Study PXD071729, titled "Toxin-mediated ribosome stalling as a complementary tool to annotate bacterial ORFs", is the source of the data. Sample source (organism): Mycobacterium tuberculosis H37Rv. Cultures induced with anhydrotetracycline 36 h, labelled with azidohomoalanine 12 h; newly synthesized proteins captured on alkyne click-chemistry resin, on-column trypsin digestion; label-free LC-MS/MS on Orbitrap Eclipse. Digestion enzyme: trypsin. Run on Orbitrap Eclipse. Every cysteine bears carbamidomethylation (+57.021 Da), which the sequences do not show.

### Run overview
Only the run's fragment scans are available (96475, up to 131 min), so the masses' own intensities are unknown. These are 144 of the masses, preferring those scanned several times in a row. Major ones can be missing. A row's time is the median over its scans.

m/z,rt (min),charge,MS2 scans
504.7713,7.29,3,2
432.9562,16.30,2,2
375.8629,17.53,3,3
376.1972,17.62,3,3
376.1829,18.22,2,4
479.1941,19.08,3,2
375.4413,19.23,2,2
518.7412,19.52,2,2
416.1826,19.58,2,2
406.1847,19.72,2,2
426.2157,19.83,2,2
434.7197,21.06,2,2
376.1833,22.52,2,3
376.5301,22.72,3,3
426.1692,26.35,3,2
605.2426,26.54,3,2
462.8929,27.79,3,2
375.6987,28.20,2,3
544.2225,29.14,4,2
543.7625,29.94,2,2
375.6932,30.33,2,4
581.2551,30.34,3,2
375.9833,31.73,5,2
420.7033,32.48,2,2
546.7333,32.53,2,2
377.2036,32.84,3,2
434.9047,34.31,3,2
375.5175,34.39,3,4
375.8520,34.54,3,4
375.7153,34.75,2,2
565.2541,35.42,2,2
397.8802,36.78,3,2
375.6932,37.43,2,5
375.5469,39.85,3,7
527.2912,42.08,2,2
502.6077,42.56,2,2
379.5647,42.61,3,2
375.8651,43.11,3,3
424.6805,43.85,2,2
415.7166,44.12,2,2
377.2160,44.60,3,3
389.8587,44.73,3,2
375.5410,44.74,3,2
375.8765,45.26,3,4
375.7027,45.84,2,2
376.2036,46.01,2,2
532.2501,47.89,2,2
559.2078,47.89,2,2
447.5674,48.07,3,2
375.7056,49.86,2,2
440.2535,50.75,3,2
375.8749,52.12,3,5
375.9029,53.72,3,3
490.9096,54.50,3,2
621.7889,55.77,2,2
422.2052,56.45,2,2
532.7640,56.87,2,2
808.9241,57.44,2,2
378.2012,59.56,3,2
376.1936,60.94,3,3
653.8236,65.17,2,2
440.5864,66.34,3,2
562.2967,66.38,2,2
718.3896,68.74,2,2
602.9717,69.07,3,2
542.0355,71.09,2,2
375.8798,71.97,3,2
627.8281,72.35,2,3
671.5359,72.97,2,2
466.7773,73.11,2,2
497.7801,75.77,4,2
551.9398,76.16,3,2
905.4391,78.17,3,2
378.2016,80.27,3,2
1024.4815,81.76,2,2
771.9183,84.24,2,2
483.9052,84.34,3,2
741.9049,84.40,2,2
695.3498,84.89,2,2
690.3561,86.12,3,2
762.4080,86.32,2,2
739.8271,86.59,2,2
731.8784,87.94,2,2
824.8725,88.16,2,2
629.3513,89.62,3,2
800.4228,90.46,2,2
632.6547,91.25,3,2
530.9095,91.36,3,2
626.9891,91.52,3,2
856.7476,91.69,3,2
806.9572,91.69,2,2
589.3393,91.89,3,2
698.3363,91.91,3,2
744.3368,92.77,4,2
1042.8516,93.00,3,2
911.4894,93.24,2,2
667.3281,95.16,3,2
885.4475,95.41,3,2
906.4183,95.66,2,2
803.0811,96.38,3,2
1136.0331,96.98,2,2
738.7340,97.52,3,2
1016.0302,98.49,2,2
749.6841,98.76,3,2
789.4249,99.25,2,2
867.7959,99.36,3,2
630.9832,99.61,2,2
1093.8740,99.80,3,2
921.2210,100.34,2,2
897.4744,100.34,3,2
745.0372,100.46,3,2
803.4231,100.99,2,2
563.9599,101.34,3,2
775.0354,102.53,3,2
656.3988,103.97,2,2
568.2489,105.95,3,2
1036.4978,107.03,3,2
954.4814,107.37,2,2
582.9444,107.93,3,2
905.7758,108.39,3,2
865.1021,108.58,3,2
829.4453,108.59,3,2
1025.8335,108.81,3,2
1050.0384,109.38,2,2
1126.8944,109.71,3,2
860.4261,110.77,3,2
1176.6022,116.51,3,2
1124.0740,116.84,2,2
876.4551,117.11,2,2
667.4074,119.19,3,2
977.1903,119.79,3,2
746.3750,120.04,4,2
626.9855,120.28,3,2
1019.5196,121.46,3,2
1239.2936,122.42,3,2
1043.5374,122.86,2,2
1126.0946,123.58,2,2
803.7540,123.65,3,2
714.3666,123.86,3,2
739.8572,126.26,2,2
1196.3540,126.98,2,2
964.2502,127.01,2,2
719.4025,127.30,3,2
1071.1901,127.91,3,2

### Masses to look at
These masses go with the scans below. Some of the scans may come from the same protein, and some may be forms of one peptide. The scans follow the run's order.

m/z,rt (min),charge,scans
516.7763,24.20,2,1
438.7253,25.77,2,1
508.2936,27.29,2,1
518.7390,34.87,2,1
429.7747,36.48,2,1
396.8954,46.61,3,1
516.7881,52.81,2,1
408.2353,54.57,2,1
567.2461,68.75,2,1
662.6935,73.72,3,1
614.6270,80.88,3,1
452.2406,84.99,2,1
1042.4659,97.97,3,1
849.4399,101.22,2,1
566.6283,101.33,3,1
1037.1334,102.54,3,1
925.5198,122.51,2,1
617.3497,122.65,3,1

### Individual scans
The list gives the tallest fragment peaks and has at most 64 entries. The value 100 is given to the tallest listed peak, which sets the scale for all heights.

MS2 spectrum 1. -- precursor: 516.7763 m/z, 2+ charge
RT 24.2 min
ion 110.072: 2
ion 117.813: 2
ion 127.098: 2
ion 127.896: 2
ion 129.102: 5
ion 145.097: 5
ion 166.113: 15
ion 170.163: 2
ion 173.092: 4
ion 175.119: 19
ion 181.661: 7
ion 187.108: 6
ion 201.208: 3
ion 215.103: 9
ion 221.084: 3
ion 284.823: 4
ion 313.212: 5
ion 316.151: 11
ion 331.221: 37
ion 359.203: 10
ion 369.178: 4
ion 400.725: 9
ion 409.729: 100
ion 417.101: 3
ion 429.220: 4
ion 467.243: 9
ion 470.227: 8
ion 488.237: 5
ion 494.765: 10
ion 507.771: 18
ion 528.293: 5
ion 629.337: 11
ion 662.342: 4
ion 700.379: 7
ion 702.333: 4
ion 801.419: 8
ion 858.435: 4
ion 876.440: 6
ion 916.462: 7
Best match: VDTATVDRR
Match probability: 0.99
Source protein: Elongation factor P (efp, P9WNM3)
Interpreted peaks:
145.097	internal TA-CO
173.092	internal TA
175.119	y1
187.108	a2
215.103	b2
313.212	y2-H2O
316.151	b3
331.221	y2
359.203	y6++
369.178	b4-H2O
400.725	y7-H2O++
409.729	y7++
429.220	y3-NH3
467.243	y8++
470.227	b5-H2O
488.237	b5
507.771	parent-H2O++
528.293	y4-NH3
629.337	y5-NH3
700.379	y6-NH3
702.333	b7
801.419	y7-NH3
858.435	b8

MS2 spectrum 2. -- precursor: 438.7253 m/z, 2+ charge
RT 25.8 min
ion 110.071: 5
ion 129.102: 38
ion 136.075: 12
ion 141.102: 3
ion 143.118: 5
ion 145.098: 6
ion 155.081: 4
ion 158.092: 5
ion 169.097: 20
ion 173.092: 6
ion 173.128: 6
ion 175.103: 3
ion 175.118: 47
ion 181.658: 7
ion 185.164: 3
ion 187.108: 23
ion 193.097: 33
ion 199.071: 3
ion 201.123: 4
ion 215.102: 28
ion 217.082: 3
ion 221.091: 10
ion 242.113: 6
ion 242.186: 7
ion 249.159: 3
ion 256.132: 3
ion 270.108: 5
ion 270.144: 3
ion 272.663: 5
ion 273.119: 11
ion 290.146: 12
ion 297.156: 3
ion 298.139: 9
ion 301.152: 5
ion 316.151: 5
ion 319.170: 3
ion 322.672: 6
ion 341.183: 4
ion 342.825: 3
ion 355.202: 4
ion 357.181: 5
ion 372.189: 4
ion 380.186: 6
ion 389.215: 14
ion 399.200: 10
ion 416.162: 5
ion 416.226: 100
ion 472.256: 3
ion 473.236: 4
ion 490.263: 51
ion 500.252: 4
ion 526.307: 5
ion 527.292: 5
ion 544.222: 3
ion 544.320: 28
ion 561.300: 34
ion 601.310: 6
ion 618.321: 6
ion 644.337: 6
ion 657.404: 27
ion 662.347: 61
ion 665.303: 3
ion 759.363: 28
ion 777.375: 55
Against scan 1, the neutral mass is about 156.10 Da lighter. Recurring here: that scan's b2, b3 and y1.
Best match: VDTATVDR
Match probability: 0.99
Source protein: Elongation factor P (efp, P9WNM3)
Interpreted peaks:
145.098	internal TA-CO
155.081	internal TA-H2O
158.092	y1-NH3
173.092	internal TA
173.128	internal TV-CO
175.118	y1
187.108	a2
199.071	internal DT-H2O
201.123	internal TV
215.102	b2
217.082	internal DT
273.119	y2-NH3
290.146	y2
298.139	b3-H2O
316.151	b3
322.672	y6-H2O++
372.189	y3-NH3
380.186	y7-H2O++
389.215	y3
472.256	y4-H2O
473.236	y4-NH3
490.263	y4
561.300	y5
644.337	y6-H2O
662.347	y6
759.363	y7-H2O
777.375	y7
Likely also present: GYLKPGSR (2+), giving b2 221.091, y3 319.170, y4 416.226, y5 544.320, y6 657.404

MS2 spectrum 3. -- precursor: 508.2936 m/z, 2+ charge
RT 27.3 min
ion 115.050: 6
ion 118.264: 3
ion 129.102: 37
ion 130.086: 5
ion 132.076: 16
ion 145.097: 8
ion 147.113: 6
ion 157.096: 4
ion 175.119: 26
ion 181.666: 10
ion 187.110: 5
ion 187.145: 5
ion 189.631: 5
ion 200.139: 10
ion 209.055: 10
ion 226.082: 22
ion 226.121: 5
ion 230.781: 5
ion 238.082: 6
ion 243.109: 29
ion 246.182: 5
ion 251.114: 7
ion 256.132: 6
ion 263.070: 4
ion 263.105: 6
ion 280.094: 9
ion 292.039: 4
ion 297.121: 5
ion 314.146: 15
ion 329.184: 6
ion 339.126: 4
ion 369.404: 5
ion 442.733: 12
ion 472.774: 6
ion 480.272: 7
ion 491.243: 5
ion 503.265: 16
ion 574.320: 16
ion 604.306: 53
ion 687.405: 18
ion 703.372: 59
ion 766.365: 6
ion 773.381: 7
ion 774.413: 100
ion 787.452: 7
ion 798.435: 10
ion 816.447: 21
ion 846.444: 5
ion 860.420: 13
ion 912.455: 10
Best match: AKELAEQVK
Match probability: 0.99
Source protein: Serine--tRNA ligase (serS, P9WFT7)
Interpreted peaks:
129.102	y1-H2O
130.086	y1-NH3
147.113	y1
200.139	b2
246.182	y2
329.184	b3
472.774	y8++
574.320	y5
687.405	y6
798.435	y7-H2O
816.447	y7
Likely also present: NQAVTNVDR (2+), giving y1 175.119, b2 243.109, b3 314.146, y5 604.306, y6 703.372, y7 774.413

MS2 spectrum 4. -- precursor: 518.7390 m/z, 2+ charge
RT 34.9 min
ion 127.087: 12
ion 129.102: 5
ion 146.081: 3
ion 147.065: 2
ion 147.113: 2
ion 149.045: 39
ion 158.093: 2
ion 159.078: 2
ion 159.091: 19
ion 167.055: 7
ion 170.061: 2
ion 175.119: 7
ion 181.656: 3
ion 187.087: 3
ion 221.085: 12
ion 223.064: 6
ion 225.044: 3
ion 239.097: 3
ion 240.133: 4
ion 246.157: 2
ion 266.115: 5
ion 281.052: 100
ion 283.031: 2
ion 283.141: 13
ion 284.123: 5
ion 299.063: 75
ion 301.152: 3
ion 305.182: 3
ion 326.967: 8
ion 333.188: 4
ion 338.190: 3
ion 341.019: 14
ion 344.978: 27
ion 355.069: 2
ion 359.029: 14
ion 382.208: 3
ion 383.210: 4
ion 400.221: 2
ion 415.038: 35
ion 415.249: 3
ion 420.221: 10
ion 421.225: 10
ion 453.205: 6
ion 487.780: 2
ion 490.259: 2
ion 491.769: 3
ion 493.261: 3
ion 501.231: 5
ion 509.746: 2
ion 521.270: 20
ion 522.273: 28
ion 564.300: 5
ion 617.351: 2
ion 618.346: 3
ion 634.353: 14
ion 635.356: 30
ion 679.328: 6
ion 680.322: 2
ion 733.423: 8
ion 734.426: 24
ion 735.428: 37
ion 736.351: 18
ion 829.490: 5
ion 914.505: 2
Best match: GGWGDATSSAK
Match probability: 0.90
Source protein: Uncharacterized protein Rv0048c (Rv0048c, P9WM87) (or a close relative)
Interpreted peaks:
129.102	y1-H2O
147.113	y1
159.091	immonium W
305.182	y3
453.205	y9-NH3++
493.261	y5
564.300	y6
679.328	y7
736.351	y8

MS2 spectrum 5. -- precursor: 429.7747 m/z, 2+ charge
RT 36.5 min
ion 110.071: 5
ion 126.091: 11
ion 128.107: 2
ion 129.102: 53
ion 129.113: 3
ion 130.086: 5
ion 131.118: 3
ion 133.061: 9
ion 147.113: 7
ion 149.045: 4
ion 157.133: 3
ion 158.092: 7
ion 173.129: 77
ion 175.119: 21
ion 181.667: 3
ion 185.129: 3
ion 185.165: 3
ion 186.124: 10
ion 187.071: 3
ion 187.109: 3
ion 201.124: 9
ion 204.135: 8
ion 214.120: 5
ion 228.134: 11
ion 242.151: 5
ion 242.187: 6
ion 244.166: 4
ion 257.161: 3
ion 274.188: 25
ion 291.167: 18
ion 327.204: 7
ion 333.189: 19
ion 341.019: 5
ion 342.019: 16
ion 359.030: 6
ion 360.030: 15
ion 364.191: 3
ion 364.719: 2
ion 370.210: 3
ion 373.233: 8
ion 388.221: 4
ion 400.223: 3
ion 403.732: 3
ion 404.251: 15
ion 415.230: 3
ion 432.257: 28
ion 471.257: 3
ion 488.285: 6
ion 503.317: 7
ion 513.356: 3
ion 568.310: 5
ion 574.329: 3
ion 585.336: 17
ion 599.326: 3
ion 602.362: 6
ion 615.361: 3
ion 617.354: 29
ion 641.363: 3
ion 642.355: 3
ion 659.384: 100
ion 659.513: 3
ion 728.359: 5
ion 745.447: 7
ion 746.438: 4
Best match: LKNVLSGK
Match probability: 0.99
Source protein: Elongation factor P (efp, P9WNM3)
Interpreted peaks:
129.102	y1-H2O
130.086	y1-NH3
147.113	y1
186.124	y2-H2O
187.109	y2-NH3
204.135	y2
242.187	b2
291.167	y3
364.719	y7-NH3++
373.233	y7++
404.251	y4
503.317	y5

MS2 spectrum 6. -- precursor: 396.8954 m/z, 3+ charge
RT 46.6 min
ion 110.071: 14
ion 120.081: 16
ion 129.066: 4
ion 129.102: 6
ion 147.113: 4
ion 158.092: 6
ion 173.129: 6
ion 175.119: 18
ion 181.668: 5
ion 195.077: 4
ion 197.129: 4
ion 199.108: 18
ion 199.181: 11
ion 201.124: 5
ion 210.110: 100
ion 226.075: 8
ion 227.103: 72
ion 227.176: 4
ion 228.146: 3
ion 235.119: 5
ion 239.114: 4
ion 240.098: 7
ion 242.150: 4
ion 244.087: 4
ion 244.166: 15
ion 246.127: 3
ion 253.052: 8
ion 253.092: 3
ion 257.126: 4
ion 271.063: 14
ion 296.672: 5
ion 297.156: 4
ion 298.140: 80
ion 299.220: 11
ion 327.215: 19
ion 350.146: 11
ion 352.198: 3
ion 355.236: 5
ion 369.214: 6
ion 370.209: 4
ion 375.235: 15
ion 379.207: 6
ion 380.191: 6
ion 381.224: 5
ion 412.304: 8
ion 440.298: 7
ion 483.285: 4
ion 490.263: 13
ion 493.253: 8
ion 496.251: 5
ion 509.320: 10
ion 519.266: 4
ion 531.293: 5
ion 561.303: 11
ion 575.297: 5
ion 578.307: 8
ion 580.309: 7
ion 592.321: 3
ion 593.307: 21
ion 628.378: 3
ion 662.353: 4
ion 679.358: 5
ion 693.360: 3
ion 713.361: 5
Best match: RAVISTADSLR
Match probability: 0.99
Source protein: Serine--tRNA ligase (serS, P9WFT7)
Interpreted peaks:
158.092	y1-NH3
175.119	y1
228.146	b2
299.220	a3
327.215	b3
375.235	y3
412.304	a4
440.298	b4
490.263	y4
509.320	b5-H2O
561.303	y5
628.378	b6
662.353	y6

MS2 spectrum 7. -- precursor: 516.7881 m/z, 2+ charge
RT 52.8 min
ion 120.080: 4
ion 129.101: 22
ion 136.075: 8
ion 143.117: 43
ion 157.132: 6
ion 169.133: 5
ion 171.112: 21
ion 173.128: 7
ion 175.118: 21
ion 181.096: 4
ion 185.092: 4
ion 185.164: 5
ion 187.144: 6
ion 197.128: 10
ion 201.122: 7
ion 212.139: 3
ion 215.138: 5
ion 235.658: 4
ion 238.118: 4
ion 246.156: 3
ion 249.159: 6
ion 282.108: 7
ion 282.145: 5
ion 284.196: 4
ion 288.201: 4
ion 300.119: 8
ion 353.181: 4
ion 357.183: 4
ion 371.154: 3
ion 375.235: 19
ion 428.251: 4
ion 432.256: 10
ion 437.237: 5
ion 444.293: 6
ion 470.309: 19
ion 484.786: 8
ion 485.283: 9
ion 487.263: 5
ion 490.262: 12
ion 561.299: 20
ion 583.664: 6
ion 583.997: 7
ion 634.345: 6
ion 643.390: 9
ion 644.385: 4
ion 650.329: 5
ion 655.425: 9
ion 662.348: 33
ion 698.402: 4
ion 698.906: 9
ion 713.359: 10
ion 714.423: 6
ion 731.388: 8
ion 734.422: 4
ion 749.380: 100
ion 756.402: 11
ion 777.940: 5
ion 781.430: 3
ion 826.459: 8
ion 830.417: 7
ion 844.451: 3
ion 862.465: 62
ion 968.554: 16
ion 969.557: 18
Compared with scan 6, the neutral mass is about 156.10 Da lighter. Shared peaks include scan 6's y1, y3, y4, y5 and y6. Moved by the same mass: scan 6's b3 to 171.112 (b2 here), b4 to 284.196 (b3 here).
Best match: AVISTADSLR
Match probability: 0.99
Source protein: Serine--tRNA ligase (serS, P9WFT7)
Interpreted peaks:
143.117	a2
171.112	b2
173.128	internal IS-CO
175.118	y1
201.122	internal IS
284.196	b3
288.201	y2
375.235	y3
490.262	y4
561.299	y5
662.348	y6
749.380	y7
844.451	y8-H2O
862.465	y8

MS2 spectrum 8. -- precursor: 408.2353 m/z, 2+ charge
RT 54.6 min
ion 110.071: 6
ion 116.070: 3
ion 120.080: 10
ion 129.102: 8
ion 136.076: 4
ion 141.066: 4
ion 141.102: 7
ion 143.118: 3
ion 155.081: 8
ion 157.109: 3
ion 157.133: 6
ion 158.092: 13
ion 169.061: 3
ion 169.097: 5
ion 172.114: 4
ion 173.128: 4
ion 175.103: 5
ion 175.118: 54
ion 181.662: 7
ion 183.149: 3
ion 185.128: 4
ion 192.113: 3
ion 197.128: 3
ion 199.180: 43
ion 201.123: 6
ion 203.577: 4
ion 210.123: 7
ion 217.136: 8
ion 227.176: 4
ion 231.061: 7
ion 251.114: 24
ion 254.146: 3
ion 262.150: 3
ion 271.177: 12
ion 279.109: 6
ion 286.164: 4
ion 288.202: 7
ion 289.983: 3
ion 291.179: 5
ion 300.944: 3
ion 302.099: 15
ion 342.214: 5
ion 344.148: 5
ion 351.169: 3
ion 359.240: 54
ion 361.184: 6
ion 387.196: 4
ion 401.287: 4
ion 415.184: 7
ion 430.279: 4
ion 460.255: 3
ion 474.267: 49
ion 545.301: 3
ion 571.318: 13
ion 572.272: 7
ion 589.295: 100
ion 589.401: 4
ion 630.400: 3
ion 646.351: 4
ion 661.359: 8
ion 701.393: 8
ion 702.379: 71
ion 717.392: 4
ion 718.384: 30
Best match: ILDDALR
Match probability: 0.99
Source protein: Uncharacterized protein Rv0048c (Rv0048c, P9WM87) (or a close relative)
Interpreted peaks:
157.109	y1-H2O
157.133	internal AL-CO
158.092	y1-NH3
175.118	y1
185.128	internal AL
199.180	a2
227.176	b2
231.061	internal DD
271.177	y2-NH3
288.202	y2
302.099	internal DDA
342.214	y3-NH3
344.148	internal LDD
359.240	y3
415.184	internal LDDA
474.267	y4
572.272	y5-NH3
589.295	y5
702.379	y6

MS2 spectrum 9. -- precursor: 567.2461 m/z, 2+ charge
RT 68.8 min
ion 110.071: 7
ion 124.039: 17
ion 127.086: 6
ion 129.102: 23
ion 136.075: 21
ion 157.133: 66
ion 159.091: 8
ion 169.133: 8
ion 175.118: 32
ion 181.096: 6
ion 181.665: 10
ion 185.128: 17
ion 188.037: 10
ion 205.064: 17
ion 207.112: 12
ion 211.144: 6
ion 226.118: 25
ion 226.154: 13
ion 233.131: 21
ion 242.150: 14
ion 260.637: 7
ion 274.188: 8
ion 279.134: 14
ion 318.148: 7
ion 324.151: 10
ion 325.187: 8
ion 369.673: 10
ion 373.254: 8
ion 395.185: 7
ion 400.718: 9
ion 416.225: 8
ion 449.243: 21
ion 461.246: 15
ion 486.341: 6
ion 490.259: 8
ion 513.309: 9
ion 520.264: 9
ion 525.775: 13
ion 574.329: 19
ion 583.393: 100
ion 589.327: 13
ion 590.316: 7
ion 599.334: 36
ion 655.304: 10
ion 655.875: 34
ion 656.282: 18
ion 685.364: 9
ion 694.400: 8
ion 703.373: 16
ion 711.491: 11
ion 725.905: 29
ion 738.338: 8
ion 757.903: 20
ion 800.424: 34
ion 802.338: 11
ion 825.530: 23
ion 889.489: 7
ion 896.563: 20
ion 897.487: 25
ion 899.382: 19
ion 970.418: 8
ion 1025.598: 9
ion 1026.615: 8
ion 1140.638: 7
Best match: YAGWSSCFR
Match probability: 0.90
Source protein: Serine--tRNA ligase (serS, P9WFT7)
Interpreted peaks:
136.075	immonium Y
159.091	immonium W
175.118	y1
207.112	a2
656.282	y5
899.382	y7
970.418	y8
Likely also present: ALGM(ox)LGDEANKPLVVR (3+), giving b2 185.128, b3 242.150, y2 274.188, y3 373.254, y4 486.341, y5 583.393, y6 711.491, y7 825.530, y8 896.563, y10 1140.638

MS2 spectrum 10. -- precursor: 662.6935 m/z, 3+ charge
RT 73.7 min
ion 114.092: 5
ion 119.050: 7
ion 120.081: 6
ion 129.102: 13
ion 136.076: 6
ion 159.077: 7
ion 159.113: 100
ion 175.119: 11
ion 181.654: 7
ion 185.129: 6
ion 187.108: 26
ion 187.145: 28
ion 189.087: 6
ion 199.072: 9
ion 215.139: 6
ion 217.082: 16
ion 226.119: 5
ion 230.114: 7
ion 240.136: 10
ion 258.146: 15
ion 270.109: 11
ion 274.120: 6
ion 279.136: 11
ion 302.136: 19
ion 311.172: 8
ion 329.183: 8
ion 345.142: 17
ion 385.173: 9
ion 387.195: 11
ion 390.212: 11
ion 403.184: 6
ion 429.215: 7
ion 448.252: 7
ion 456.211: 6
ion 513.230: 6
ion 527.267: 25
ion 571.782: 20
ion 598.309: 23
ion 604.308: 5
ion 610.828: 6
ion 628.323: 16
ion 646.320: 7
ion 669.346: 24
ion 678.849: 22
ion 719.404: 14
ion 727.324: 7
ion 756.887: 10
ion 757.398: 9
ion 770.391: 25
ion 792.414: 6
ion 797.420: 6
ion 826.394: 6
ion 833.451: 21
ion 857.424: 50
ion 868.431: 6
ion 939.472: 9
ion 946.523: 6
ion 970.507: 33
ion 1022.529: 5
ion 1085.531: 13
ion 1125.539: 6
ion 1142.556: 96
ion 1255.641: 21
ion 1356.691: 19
Best match: DASGKPQIAATLNGTLATTR
Match probability: 0.90
Source protein: Serine--tRNA ligase (serS, P9WFT7)
Interpreted peaks:
159.077	a2
175.119	y1
230.114	b5++
390.212	b8-H2O++
448.252	y4
719.404	y7
797.420	b8
833.451	y8
946.523	y9
1022.529	b11-H2O
Likely also present: SVDTAGVTIGDLSTAAHTNR (3+), giving b2 187.108, b3 302.136, b4 403.184, y4 527.267, y5 598.309, y6 669.346, y7 770.391, y8 857.424, y9 970.507, y10 1085.531, y11 1142.556, y12 1255.641, y13 1356.691

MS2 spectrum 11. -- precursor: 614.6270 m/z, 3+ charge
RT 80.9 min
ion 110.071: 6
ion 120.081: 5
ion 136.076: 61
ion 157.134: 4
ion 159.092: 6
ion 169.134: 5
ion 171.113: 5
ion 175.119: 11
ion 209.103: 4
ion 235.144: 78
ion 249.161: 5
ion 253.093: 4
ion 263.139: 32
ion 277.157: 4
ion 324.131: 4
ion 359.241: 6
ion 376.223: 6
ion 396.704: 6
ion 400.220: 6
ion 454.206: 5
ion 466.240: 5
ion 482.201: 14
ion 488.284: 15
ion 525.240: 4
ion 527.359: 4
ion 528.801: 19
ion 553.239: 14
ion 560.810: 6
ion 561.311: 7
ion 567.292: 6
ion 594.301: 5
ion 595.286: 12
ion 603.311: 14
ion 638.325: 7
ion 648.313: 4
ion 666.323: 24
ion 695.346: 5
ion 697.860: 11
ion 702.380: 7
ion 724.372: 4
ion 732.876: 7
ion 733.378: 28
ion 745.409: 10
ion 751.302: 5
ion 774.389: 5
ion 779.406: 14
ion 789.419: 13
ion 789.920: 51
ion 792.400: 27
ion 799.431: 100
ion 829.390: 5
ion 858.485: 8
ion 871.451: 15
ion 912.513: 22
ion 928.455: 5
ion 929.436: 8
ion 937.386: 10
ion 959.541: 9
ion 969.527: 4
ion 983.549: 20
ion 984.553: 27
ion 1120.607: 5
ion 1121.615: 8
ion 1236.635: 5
Best match: KFDCEAWIPTQGAYR
Match probability: 0.98
Source protein: Serine--tRNA ligase (serS, P9WFT7)
Interpreted peaks:
120.081	immonium F
136.076	immonium Y
159.092	immonium W
175.119	y1
396.704	y7++
466.240	y4
594.301	y5
695.346	y6
751.302	b6
774.389	y7-H2O
792.400	y7
937.386	b7
Likely also present: VYLASADHAIPVDEIAR (3+), giving b2 263.139, y3 359.241, b3 376.223, y4 488.284, y5 603.311, y6 702.380, y7 799.431, y8 912.513, b9 928.455, y9 983.549, y10 1120.607

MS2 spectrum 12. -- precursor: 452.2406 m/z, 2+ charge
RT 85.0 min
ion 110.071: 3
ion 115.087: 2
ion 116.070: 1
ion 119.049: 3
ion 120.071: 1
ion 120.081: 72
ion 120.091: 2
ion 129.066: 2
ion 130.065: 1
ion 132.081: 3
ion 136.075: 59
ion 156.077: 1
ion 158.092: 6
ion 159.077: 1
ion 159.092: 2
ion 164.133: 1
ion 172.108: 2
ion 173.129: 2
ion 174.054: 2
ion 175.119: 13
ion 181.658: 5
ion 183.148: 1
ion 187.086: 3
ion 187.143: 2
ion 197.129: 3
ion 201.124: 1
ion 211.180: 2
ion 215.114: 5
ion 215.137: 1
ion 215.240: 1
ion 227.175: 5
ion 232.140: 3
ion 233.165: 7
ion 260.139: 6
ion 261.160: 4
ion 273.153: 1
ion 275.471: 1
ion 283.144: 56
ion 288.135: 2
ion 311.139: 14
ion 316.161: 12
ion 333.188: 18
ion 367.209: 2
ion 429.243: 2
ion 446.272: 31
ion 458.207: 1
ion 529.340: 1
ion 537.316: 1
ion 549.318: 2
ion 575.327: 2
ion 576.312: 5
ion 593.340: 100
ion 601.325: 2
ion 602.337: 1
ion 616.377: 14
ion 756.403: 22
Best match: FYFLTGR
Match probability: 0.99
Source protein: Serine--tRNA ligase (serS, P9WFT7)
Interpreted peaks:
120.081	immonium F
136.075	immonium Y
158.092	y1-NH3
159.077	internal TG
175.119	y1
187.143	internal LT-CO
197.129	internal LT-H2O
215.114	y2-NH3
215.137	internal LT
232.140	y2
233.165	internal FL-CO
261.160	internal FL
283.144	a2
311.139	b2
316.161	y3-NH3
333.188	y3
429.243	y4-NH3
446.272	y4
458.207	b3
575.327	y5-H2O
576.312	y5-NH3
593.340	y5
756.403	y6

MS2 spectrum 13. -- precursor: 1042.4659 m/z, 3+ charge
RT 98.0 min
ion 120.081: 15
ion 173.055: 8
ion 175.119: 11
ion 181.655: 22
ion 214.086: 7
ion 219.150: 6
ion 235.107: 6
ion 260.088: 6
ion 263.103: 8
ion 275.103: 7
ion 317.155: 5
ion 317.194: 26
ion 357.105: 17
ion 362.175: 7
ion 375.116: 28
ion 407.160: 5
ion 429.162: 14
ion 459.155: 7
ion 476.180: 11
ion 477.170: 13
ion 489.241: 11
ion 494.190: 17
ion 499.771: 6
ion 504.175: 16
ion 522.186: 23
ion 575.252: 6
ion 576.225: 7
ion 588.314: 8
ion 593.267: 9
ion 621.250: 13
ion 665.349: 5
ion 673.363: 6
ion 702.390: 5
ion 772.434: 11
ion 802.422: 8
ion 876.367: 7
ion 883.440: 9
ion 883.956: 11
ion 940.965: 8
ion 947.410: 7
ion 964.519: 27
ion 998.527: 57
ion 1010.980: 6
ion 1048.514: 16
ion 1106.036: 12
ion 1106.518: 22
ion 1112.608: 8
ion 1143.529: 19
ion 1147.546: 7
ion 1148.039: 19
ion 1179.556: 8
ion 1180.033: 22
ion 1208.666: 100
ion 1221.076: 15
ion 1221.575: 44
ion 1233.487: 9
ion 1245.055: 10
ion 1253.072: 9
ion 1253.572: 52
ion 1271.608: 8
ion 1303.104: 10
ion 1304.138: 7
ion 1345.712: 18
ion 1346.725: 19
Best match: DGSDFVFM(ox)DSQDYEQHPLPEALVGDAAR
Match probability: 0.99
Source protein: Elongation factor P (efp, P9WNM3)
Interpreted peaks:
120.081	immonium F
173.055	b2
175.119	y1
235.107	internal DF-CO
260.088	b3
263.103	internal DF
317.194	y3
357.105	b4-H2O
362.175	internal DFV
375.116	b4
407.160	internal QDY
489.241	y5
494.190	a5
499.771	y10++
504.175	b5-H2O
522.186	b5
588.314	y6
621.250	b6
673.363	y13++
772.434	y8
883.440	y16++
940.965	y17++
998.527	y10
1048.514	y19++
1106.036	y20++
1147.546	y21-CH4SO++
1148.039	y21-CH4SO++ isotope
1179.556	y21++
1208.666	y12
1221.076	y22-CH4SO++
1253.072	y22++
1345.712	y13
1346.725	y13 isotope

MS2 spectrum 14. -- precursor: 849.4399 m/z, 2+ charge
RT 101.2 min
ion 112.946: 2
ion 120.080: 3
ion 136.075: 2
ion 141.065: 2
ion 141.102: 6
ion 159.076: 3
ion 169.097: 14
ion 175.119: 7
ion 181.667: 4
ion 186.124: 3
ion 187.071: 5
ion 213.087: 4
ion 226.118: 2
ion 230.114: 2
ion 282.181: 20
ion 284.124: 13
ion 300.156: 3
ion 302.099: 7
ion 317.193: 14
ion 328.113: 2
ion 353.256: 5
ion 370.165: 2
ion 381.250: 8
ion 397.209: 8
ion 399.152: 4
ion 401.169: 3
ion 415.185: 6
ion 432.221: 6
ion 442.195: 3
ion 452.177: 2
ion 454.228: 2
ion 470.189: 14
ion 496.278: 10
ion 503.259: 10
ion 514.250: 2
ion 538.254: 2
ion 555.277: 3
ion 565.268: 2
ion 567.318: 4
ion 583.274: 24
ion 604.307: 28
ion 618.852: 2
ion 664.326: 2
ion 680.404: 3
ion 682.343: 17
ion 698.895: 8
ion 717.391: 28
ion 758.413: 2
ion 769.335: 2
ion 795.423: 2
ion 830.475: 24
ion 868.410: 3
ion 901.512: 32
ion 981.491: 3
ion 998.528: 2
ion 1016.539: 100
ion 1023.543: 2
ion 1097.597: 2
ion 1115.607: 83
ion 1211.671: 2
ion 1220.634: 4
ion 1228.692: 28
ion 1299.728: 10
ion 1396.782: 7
Best match: GEDPALVDALLTADAAR
Match probability: 0.99
Source protein: Serine--tRNA ligase (serS, P9WFT7)
Interpreted peaks:
141.102	internal PA-CO
159.076	a2
169.097	internal PA
175.119	y1
187.071	b2
213.087	internal DP
282.181	internal PAL
284.124	internal DPA
300.156	internal DAL
302.099	b3
317.193	y3
381.250	internal PALV
397.209	internal DPAL
399.152	b4
432.221	y4
442.195	a5
452.177	b5-H2O
470.189	b5
496.278	internal PALVD
503.259	y5
555.277	a6
565.268	b6-H2O
567.318	internal PALVDA
583.274	b6
604.307	y6
664.326	b7-H2O
682.343	b7
698.895	y14++
717.391	y7
830.475	y8
868.410	b9
901.512	y9
981.491	b10
998.528	y10-H2O
1016.539	y10
1097.597	y11-H2O
1115.607	y11
1211.671	y12-NH3
1228.692	y12
1299.728	y13
1396.782	y14

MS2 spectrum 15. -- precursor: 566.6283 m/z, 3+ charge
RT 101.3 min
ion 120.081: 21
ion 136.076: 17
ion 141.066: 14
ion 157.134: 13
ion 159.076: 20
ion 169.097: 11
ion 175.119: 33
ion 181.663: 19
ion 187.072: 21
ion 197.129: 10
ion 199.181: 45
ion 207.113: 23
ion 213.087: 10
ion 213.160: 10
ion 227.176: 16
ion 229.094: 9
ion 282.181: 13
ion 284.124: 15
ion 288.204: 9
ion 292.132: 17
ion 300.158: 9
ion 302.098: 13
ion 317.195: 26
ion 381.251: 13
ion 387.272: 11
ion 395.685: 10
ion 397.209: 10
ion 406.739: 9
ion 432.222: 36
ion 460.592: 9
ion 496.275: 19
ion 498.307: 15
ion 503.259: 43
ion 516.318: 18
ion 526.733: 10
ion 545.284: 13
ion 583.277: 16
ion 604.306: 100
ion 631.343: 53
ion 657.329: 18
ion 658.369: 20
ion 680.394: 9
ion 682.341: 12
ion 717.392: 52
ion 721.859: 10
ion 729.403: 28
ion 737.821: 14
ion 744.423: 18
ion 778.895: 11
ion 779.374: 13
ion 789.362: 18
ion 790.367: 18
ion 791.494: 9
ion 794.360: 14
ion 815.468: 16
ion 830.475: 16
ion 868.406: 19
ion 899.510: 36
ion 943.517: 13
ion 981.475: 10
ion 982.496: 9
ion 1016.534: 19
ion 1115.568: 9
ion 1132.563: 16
The same neutral mass as scan 14, in a different charge state and at about the same time. The peaks in common include that scan's y1, y3, y4, y5, y6, y7, y8 and y10.
Best match: GEDPALVDALLTADAAR
Match probability: 0.99
Source protein: Serine--tRNA ligase (serS, P9WFT7)
Interpreted peaks:
159.076	a2
175.119	y1
187.072	b2
282.181	internal PAL
284.124	internal DPA
300.158	internal DAL
302.098	b3
317.195	y3
381.251	internal PALV
397.209	internal DPAL
406.739	y8-H2O++
432.222	y4
496.275	internal PALVD
503.259	y5
583.277	b6
604.306	y6
682.341	b7
717.392	y7
830.475	y8
868.406	b9
1016.534	y10

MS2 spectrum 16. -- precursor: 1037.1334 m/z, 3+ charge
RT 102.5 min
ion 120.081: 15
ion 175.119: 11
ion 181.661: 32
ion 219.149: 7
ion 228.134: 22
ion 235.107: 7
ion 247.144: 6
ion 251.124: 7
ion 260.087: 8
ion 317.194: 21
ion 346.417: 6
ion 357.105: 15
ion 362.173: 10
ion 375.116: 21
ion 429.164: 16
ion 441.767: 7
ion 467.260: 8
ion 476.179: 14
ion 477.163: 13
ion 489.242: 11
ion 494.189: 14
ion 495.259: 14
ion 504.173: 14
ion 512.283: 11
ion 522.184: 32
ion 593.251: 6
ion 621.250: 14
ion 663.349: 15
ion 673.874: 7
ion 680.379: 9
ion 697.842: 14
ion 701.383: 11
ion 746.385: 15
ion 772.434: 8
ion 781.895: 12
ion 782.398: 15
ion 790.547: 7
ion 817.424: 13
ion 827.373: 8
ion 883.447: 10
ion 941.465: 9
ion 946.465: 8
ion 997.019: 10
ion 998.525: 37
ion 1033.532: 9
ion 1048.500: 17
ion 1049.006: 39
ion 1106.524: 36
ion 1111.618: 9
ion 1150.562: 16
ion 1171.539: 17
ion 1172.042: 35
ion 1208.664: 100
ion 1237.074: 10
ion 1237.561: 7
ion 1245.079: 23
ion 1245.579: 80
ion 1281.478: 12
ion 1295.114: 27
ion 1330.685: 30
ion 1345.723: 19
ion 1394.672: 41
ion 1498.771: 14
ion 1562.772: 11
Against scan 13, this peptide measures about 16.00 Da lighter. Recurring here: that scan's y3, y5, y8, y10, y12, y13, y16++ and y19++. Moved by the same mass, divided by the ion's charge: scan 13's y21++ to 1171.539, y22++ to 1245.079.
Best match: DGSDFVFMDSQDYEQHPLPEALVGDAAR
Match probability: 0.99
Source protein: Elongation factor P (efp, P9WNM3)
Interpreted peaks:
120.081	immonium F
175.119	y1
260.087	b3
317.194	y3
357.105	b4-H2O
362.173	internal DFV
375.116	b4
489.242	y5
494.189	a5
504.173	b5-H2O
522.184	b5
621.250	b6
701.383	y7
772.434	y8
883.447	y16++
998.525	y10
1048.500	y19++
1049.006	y19++ isotope
1111.618	y11
1171.539	y21++
1172.042	y21++ isotope
1208.664	y12
1245.079	y22++
1345.723	y13
Likely also present: LNIGNPAPFGFEAPDVIM(ox)R (2+), giving b2 228.134, b5 512.283, y6 746.385, y7 817.424, y8 946.465, y10 1150.562, y12 1394.672, y14 1562.772

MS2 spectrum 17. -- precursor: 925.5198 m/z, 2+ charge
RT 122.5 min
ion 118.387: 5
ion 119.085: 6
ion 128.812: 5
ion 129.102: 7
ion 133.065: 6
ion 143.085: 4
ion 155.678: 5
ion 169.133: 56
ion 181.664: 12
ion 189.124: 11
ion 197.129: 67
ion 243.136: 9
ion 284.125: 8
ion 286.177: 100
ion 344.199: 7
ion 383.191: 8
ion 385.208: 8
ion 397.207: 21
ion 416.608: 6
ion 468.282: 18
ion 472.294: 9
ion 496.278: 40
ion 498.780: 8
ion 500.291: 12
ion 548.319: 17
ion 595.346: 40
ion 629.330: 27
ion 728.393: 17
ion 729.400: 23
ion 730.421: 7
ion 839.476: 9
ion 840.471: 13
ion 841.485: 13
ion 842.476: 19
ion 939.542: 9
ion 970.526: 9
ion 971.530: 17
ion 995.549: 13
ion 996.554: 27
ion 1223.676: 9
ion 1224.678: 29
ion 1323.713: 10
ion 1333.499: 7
Best match: VPDALVPFVGVEVLEPVA
Match probability: 0.99
Source protein: Serine--tRNA ligase (serS, P9WFT7)
Interpreted peaks:
169.133	a2
189.124	y2
197.129	b2
243.136	internal LE
284.125	internal PDA
286.177	y3
344.199	internal VPF
383.191	b4
385.208	internal VGVE
397.207	y4-H2O
468.282	a5
496.278	b5
500.291	internal PFVGV
595.346	b6
629.330	internal PFVGVE
839.476	b8
995.549	b10
1223.676	b12

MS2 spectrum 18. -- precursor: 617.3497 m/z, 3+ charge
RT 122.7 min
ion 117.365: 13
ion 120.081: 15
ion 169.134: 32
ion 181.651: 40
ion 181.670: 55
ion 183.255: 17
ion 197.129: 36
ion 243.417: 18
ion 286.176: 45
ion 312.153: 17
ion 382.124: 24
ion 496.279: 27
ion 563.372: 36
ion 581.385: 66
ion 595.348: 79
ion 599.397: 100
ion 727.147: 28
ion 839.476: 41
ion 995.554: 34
The same neutral mass as scan 17, in a different charge state and at about the same time. Recurring here: scan 17's b2, b5, b6, b8, b10 and y3.
Best match: VPDALVPFVGVEVLEPVA
Match probability: 0.90
Source protein: Serine--tRNA ligase (serS, P9WFT7)
Interpreted peaks:
120.081	immonium F
169.134	a2
197.129	b2
286.176	y3
312.153	b3
496.279	b5
595.348	b6
839.476	b8
995.554	b10

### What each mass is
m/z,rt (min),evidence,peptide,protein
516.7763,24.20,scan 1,VDTATVDRR,efp
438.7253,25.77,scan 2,VDTATVDR,efp
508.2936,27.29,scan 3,AKELAEQVK,serS
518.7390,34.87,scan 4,GGWGDATSSAK,Rv0048c (or a close relative)
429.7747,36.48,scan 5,LKNVLSGK,efp
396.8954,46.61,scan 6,RAVISTADSLR,serS
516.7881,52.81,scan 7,AVISTADSLR,serS
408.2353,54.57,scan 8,ILDDALR,Rv0048c (or a close relative)
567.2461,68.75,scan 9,YAGWSSCFR,serS
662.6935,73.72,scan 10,DASGKPQIAATLNGTLATTR,serS
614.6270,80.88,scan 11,KFDCEAWIPTQGAYR,serS
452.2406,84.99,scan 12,FYFLTGR,serS
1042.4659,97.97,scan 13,DGSDFVFM(ox)DSQDYEQHPLPEALVGDAAR,efp
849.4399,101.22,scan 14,GEDPALVDALLTADAAR,serS
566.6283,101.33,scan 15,GEDPALVDALLTADAAR,serS
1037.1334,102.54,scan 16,DGSDFVFMDSQDYEQHPLPEALVGDAAR,efp
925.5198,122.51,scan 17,VPDALVPFVGVEVLEPVA,serS
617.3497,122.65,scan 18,VPDALVPFVGVEVLEPVA,serS

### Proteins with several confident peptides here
- Scans 1, 2, 5, 13 and 16: 4 peptides of Elongation factor P (efp, P9WNM3). These scans cover residues 41-48, 60-68 and 76-103 of its 187 residues.
- Scans 3, 6, 7, 9, 10, 11, 12, 14, 15, 17 and 18: 9 peptides of Serine--tRNA ligase (serS, P9WFT7). These scans cover residues 22-49, 74-82, 159-165, 249-257, 329-343, 365-384 and 402-419 of its 419 residues.
- Scans 4 and 8: 2 peptides of Uncharacterized protein Rv0048c (Rv0048c, P9WM87). These scans cover residues 30-36 and 194-204 of its 289 residues. Each could also come from a close relative.